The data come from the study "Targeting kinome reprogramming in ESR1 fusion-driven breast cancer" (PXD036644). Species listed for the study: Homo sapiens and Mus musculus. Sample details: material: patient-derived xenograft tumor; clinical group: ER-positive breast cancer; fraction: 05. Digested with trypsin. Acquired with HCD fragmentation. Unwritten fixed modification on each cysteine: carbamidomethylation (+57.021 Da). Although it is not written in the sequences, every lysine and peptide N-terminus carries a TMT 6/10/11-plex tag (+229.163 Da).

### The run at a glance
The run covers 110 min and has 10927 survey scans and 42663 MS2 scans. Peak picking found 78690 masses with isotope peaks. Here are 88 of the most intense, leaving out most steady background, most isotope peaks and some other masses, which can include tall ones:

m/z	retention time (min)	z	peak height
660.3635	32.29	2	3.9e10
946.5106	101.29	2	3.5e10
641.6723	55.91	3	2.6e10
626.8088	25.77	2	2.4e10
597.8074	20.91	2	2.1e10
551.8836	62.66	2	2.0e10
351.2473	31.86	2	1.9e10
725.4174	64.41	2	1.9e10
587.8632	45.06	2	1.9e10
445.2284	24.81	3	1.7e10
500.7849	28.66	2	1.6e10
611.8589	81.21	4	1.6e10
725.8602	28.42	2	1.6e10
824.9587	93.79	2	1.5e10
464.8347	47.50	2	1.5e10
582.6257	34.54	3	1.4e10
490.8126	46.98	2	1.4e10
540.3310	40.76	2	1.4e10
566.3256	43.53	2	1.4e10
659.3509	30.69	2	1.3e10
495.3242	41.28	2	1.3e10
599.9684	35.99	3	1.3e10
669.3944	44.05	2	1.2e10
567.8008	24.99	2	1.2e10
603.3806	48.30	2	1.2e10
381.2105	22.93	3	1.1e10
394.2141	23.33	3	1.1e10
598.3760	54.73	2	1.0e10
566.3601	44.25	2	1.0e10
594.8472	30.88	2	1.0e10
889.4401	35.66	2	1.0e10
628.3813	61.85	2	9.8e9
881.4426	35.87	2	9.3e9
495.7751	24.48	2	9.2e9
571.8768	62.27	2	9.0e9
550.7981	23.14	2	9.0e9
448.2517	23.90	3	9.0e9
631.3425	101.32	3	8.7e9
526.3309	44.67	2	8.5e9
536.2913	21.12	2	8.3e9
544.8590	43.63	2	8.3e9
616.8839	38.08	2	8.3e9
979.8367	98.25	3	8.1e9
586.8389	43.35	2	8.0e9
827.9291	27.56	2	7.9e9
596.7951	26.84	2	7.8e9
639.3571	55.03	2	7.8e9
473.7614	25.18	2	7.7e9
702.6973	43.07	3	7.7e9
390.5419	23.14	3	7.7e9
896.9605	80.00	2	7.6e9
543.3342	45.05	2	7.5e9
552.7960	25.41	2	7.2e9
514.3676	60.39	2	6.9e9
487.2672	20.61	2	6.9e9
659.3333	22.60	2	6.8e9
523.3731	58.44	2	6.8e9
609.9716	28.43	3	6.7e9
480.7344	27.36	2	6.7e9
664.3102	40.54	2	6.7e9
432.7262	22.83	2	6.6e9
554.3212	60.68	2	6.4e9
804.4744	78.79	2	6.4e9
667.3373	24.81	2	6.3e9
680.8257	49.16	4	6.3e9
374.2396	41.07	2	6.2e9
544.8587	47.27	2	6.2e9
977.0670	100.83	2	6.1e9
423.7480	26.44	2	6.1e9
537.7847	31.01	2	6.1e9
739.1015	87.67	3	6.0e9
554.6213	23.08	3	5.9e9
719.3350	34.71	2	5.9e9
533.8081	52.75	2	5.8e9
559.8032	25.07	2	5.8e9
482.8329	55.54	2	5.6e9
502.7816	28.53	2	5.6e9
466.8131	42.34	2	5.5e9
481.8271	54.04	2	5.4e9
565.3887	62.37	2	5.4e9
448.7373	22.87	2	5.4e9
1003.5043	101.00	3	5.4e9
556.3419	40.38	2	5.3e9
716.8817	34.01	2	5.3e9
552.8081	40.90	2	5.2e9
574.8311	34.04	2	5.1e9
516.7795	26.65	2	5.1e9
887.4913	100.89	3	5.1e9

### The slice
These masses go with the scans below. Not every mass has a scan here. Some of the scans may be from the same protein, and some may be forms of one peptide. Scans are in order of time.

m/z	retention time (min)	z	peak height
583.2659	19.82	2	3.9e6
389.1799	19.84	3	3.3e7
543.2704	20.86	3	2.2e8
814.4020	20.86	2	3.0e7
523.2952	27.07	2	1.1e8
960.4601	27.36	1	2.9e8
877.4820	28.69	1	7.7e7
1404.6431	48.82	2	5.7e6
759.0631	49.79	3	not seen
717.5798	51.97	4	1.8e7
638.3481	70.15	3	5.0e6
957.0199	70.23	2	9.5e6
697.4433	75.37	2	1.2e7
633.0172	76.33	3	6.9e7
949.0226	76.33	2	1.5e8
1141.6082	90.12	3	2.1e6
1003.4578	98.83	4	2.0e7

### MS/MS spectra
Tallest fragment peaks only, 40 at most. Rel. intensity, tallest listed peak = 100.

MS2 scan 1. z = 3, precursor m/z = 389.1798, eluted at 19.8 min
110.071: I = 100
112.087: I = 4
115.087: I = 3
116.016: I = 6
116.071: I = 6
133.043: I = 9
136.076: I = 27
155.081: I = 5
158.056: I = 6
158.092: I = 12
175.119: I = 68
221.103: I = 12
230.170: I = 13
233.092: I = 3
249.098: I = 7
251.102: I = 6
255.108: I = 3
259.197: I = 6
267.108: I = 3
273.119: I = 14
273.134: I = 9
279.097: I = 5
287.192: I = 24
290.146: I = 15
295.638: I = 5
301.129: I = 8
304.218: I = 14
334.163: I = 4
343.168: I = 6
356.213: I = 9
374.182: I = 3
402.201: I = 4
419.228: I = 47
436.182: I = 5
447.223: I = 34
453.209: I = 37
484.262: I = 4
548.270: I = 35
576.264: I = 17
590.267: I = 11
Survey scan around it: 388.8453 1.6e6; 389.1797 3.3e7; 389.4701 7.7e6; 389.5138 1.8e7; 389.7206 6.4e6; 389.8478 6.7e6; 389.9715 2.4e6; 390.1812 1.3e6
Peaks accounted for:
175.119 y1
290.146 y2
453.209 y3
590.267 y4
295.638 y4^2
287.192 b1
447.223 b2
576.264 b3
158.092 y1-NH3
273.119 y2-NH3
436.182 y3-NH3
259.197 a1
419.228 a2
548.270 a3
249.098 int EH-H2O
251.102 int YD-CO
267.108 int EH
273.134 int HY-CO
279.097 int YD
301.129 int HY
110.071 immonium H
112.087 immonium R-NH3
133.043 immonium C(cam)
136.076 immonium Y
230.170 intact tag
Leading candidate: GCEHYDR
Confidence in the match: high

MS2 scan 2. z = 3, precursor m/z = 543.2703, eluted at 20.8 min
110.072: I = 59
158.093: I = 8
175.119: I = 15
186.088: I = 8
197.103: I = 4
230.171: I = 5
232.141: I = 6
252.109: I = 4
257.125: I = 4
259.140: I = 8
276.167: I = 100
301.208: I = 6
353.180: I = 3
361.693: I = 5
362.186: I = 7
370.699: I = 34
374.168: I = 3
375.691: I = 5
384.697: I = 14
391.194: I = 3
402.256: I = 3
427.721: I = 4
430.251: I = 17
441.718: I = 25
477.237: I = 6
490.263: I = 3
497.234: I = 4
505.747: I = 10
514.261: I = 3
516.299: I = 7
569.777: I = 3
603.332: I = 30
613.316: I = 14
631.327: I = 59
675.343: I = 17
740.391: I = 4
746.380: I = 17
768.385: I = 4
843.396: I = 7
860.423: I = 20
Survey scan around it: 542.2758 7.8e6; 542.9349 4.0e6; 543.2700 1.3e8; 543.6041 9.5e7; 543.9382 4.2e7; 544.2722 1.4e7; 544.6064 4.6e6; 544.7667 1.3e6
Peaks accounted for:
175.119 y1
276.167 y2
391.194 y3
490.263 y4
675.343 y6
746.380 y7
860.423 y8
301.208 b1
430.251 b2
631.327 b4
768.385 b5
384.697 b5^2
441.718 b6^2
477.237 b7^2
505.747 b8^2
569.777 b9^2
158.093 y1-NH3
259.140 y2-NH3
374.168 y3-NH3
843.396 y8-NH3
613.316 b4-H2O
375.691 b5-H2O^2
497.234 b8-NH3^2
402.256 a2
516.299 a3
603.332 a4
740.391 a5
186.088 int NA
252.109 int HN
257.125 int AGQ
110.072 immonium H
230.171 intact tag
Leading candidate: AENSHNAGQVDTR
Confidence in the match: high

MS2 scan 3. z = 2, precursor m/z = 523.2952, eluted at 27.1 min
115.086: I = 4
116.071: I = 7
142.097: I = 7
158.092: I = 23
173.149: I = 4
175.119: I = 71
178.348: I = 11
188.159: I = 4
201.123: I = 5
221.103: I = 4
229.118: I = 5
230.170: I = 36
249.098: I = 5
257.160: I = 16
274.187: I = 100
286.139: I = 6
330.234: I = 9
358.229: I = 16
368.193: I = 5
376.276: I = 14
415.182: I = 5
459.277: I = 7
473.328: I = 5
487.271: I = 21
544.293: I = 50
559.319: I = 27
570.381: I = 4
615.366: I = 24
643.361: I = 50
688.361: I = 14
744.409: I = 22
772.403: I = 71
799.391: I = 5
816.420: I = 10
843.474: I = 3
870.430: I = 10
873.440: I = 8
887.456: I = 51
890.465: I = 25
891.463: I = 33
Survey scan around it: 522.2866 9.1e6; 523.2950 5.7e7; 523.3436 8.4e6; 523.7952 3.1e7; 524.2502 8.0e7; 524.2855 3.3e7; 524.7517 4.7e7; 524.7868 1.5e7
Peaks accounted for:
175.119 y1
274.187 y2
559.319 y5
688.361 y6
358.229 b1
487.271 b2
544.293 b3
643.361 b4
772.403 b5
158.092 y1-NH3
257.160 y2-NH3
330.234 a1
459.277 a2
615.366 a4
744.409 a5
201.123 int VE-CO
229.118 int VE
286.139 int EGV
415.182 int EGVE
230.170 intact tag
Leading candidate: QEGVEVR
Confidence in the match: high

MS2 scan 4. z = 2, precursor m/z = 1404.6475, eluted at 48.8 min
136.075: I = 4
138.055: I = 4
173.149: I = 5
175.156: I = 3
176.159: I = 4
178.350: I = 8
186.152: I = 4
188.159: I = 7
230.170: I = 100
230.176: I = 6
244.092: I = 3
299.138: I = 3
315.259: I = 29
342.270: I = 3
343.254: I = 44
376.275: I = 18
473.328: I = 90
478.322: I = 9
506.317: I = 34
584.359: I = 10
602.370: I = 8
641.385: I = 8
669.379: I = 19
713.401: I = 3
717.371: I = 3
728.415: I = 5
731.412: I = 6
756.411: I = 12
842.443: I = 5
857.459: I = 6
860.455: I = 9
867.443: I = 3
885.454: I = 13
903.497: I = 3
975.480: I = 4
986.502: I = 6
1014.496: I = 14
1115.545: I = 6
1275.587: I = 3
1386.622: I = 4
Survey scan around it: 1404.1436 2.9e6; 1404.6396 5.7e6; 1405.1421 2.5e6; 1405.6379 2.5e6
Peaks accounted for:
376.275 y1
473.328 y2
602.370 y3
731.412 y4
860.455 y5
975.480 y6
1275.587 y9
343.254 b1
506.317 b2
669.379 b3
756.411 b4
885.454 b5
1014.496 b6
1115.545 b7
584.359 y3-H2O
713.401 y4-H2O
842.443 y5-H2O
867.443 b5-H2O
1386.622 b10-H2O
315.259 a1
478.322 a2
641.385 a3
728.415 a4
857.459 a5
986.502 a6
244.092 int DQ
136.075 immonium Y
230.170 intact tag
Leading candidate: IYYSEETSSDQGNEDEEEPK isolated at M+1
Confidence in the match: high

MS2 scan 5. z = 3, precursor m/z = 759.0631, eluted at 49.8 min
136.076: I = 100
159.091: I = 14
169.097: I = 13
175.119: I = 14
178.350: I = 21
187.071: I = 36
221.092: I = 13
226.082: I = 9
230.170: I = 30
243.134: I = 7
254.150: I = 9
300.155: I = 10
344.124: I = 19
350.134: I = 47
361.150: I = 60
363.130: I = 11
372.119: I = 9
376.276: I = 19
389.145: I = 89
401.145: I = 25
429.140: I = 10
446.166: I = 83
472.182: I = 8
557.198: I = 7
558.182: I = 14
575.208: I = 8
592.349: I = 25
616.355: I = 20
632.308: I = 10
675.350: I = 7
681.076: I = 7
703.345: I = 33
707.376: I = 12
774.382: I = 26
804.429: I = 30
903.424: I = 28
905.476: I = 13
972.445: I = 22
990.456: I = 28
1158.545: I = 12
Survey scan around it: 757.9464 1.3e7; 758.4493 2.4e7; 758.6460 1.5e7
Peaks accounted for:
376.276 y1
592.349 y3
707.376 y4
804.429 y5
905.476 y6
632.308 b4
703.345 b5
774.382 b6
903.424 b7
990.456 b8
1158.545 b10
972.445 b8-H2O
675.350 a5
230.170 intact tag
Leading candidate: EESGAAESPALVTPDSEK
Confidence in the match: high

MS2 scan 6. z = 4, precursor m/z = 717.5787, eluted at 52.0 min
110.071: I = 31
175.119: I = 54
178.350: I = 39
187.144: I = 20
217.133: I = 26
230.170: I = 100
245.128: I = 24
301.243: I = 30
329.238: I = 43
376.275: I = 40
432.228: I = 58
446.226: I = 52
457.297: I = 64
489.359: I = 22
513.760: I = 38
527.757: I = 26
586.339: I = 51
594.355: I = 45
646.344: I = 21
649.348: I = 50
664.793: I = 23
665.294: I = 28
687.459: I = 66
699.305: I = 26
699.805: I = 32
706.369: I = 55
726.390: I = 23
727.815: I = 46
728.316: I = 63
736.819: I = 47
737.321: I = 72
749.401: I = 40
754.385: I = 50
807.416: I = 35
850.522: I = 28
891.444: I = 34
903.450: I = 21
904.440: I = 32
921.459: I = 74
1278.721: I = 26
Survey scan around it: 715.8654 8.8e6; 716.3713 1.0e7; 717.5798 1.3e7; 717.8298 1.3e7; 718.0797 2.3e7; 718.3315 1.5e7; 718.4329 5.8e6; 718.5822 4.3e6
Peaks accounted for:
175.119 y1
649.348 y5
706.369 y6
807.416 y7
921.459 y8
329.238 b1
457.297 b2
594.355 b3
754.385 b4
891.444 b5
446.226 b5^2
527.757 b6^2
664.793 b9^2
736.819 b11^2
903.450 y8-H2O
904.440 y8-NH3
699.305 b10-H2O^2
727.815 b11-H2O^2
301.243 a1
726.390 a4
217.133 int PF-CO
245.128 int PF
110.071 immonium H
230.170 intact tag
665.294 b9^2 isotope
699.805 b10-H2O^2 isotope
728.316 b11-H2O^2 isotope
737.321 b11^2 isotope
Leading candidate: VQHCHYCGGSGMETINTGPFVMR
Confidence in the match: high
Apparently also in the isolation window: VQEYPTLK, 2+, precursor 718.43. Ions: y1 376.275, y2 489.359, b3 586.339, y4 687.459, b4 749.401, y5 850.522

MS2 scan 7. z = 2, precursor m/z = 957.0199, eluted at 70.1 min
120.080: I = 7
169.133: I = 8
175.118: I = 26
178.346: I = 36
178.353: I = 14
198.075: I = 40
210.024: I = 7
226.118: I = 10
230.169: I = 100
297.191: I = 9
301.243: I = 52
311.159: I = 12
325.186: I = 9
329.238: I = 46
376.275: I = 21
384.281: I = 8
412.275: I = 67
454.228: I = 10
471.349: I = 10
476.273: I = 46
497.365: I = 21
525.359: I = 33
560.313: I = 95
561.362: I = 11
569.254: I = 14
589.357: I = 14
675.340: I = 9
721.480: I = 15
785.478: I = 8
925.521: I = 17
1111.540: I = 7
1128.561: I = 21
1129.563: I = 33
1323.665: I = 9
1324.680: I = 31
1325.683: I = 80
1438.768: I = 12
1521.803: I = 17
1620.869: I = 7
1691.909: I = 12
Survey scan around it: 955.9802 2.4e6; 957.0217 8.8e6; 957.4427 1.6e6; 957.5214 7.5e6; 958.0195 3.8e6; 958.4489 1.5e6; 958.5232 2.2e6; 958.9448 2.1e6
Peaks accounted for:
175.118 y1
560.313 y5
675.340 y6
1128.561 y11
1324.680 y13
329.238 b1
476.273 b2
589.357 b3
785.478 b5
1111.540 y11-NH3
412.275 b2-CH4SO
525.359 b3-CH4SO
721.480 b5-CH4SO
301.243 a1
561.362 a3
226.118 int PAG
325.186 int VPAG
454.228 int PAGVE
569.254 int PAGVED
230.169 intact tag
Leading candidate: VM(ox)IPVPAGVEDGQTVR
Confidence in the match: fairly high

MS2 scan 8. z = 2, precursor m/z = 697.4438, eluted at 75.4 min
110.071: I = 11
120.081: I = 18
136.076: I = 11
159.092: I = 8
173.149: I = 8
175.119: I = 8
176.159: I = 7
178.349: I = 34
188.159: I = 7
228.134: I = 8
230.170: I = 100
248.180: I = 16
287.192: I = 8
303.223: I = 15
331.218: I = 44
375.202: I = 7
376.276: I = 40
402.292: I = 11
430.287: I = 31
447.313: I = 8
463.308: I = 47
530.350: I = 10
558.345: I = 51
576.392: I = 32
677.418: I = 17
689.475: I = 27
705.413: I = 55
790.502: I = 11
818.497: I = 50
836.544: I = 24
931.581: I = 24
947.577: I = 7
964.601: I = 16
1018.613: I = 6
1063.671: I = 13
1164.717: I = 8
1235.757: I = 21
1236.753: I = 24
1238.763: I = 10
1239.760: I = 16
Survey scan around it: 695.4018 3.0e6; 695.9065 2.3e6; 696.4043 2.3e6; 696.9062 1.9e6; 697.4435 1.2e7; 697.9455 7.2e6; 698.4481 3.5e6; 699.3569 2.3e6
Peaks accounted for:
376.276 y1
463.308 y2
576.392 y3
689.475 y4
836.544 y5
964.601 y6
1063.671 y7
331.218 b1
430.287 b2
558.345 b3
705.413 b4
818.497 b5
931.581 b6
1018.613 b7
947.577 y6-NH3
303.223 a1
402.292 a2
530.350 a3
677.418 a4
790.502 a5
228.134 int VQ
375.202 int VQF
120.081 immonium F
230.170 intact tag
Leading candidate: TVQFLISK
Confidence in the match: high

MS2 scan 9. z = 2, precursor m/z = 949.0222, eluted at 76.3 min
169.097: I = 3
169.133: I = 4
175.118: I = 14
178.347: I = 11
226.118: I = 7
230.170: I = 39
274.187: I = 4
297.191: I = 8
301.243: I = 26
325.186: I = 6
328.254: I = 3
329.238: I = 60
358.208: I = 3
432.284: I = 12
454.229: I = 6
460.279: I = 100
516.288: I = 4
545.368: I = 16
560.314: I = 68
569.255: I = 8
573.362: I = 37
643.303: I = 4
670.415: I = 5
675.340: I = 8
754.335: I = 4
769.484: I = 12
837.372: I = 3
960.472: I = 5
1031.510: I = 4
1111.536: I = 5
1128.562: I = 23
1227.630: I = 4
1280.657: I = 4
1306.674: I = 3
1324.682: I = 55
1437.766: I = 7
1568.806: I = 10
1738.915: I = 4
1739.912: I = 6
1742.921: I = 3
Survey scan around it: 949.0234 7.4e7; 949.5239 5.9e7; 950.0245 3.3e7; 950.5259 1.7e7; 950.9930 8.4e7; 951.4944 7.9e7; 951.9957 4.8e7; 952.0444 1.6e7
Compared with scan 7, the neutral mass is about 16.00 Da lighter. Recurring here: scan 7's b1, y1, y5, y6, y11 and y13. Moved by the same mass: scan 7's b2 to 460.279, b3 to 573.362, b5 to 769.484.
Peaks accounted for:
175.118 y1
274.187 y2
560.314 y5
675.340 y6
960.472 y9
1031.510 y10
1128.562 y11
1227.630 y12
1324.682 y13
1437.766 y14
1568.806 y15
329.238 b1
460.279 b2
573.362 b3
670.415 b4
769.484 b5
358.208 y3-NH3
1111.536 y11-NH3
1306.674 y13-H2O
301.243 a1
432.284 a2
545.368 a3
169.097 int PA
226.118 int PAG
325.186 int VPAG
454.229 int PAGVE
569.255 int PAGVED
230.170 intact tag
Leading candidate: VMIPVPAGVEDGQTVR
Confidence in the match: high

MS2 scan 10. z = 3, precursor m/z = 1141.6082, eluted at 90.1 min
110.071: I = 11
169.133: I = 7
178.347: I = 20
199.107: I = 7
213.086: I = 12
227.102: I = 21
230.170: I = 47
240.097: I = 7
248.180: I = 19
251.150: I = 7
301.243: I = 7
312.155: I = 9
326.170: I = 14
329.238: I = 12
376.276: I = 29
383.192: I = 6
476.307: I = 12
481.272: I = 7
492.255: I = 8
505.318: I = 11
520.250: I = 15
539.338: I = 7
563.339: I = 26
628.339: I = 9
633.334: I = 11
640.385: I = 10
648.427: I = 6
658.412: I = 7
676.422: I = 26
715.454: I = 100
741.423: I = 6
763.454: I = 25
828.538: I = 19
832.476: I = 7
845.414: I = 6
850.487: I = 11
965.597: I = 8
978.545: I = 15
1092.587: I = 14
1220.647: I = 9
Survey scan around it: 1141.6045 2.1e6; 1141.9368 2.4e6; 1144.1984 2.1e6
Peaks accounted for:
376.276 y1
505.318 y2
715.454 y4
828.538 y5
965.597 y6
329.238 b1
476.307 b2
563.339 b3
676.422 b4
763.454 b5
850.487 b6
978.545 b7
1092.587 b8
1220.647 b9
658.412 b4-H2O
832.476 b6-H2O
301.243 a1
648.427 a4
199.107 int PE-CO
213.086 int PD
227.102 int PE
251.150 int HL
312.155 int VPD
326.170 int VPE
383.192 int PDVA
520.250 int PDVAH
633.334 int PDVAHL
110.071 immonium H
230.170 intact tag
Leading candidate: VFSISSQNQQESSVPEVPDVAHLPLEK
Confidence in the match: high

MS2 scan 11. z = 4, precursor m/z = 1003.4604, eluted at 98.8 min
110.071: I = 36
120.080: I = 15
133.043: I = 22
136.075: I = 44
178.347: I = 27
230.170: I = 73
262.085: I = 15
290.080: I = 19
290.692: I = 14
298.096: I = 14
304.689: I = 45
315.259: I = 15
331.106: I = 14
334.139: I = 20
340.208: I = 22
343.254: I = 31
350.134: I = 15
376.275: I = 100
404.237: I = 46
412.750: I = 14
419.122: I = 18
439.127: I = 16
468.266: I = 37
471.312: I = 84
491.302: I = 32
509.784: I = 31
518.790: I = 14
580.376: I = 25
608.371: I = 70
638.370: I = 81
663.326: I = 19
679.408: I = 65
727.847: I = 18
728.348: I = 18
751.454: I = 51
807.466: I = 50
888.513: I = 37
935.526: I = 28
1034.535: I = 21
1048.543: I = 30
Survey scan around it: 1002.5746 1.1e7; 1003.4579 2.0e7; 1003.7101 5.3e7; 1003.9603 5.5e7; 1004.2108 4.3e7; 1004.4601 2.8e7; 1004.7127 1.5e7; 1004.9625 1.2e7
Peaks accounted for:
376.275 y1
491.302 y2
638.370 y3
751.454 y4
888.513 y5
1048.543 y6
343.254 b1
471.312 b2
608.371 b3
304.689 b3^2
679.408 b4
340.208 b4^2
807.466 b5
404.237 b5^2
935.526 b6
468.266 b6^2
518.790 b7^2
663.326 b9^2
727.847 b10^2
509.784 b7-H2O^2
315.259 a1
580.376 a3
262.085 int TC
290.080 int CE
298.096 int CH
334.139 int FGE
350.134 int GEY
419.122 int CEE
439.127 int YCD
110.071 immonium H
120.080 immonium F
133.043 immonium C(cam)
136.075 immonium Y
230.170 intact tag
728.348 b10^2 isotope
Leading candidate: IQHAQQTCEECSTLFGEYYCDICHLFDK
Confidence in the match: high

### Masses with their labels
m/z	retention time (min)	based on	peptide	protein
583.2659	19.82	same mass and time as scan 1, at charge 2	GCEHYDR	RCHY1
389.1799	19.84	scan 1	GCEHYDR	RCHY1
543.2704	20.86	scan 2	AENSHNAGQVDTR	ANKHD1
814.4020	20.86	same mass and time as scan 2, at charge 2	AENSHNAGQVDTR	ANKHD1
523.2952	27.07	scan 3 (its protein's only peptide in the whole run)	QEGVEVR	UXS1 (rests on one peptide)
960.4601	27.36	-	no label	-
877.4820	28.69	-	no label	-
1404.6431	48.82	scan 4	IYYSEETSSDQGNEDEEEPK isolated at M+1	PLCG1
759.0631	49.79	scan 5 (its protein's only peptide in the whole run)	EESGAAESPALVTPDSEK	KTI12 (rests on one peptide)
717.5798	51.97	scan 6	VQHCHYCGGSGMETINTGPFVMR	DNAJA3
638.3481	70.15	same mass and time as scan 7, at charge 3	VM(ox)IPVPAGVEDGQTVR	DNAJA3
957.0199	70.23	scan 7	VM(ox)IPVPAGVEDGQTVR	DNAJA3
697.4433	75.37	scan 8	TVQFLISK	ANKHD1 (or a close relative)
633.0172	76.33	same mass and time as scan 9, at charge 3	VMIPVPAGVEDGQTVR	DNAJA3
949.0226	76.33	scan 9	VMIPVPAGVEDGQTVR	DNAJA3
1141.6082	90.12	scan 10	VFSISSQNQQESSVPEVPDVAHLPLEK	PHF20L1
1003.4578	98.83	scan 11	IQHAQQTCEECSTLFGEYYCDICHLFDK	RCHY1

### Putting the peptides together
- Scans 1 and 11: 2 peptides of RING finger and CHY zinc finger domain-containing protein 1 (RCHY1, Q96PM5). These scans cover residues 19-25 and 68-95 of its 261 residues.
- Scans 2 and 8: 2 peptides of Ankyrin repeat and KH domain-containing protein 1 (ANKHD1, Q8IWZ3). These scans cover residues 195-207 and 616-623 of its 2542 residues. 1 of the peptides could also come from a close relative.
- Scans 6, 7 and 9: 2 peptides of DnaJ homolog subfamily A member 3, mitochondrial (DNAJA3, Q96EY1). These scans cover residues 250-272 and 304-319 of its 480 residues.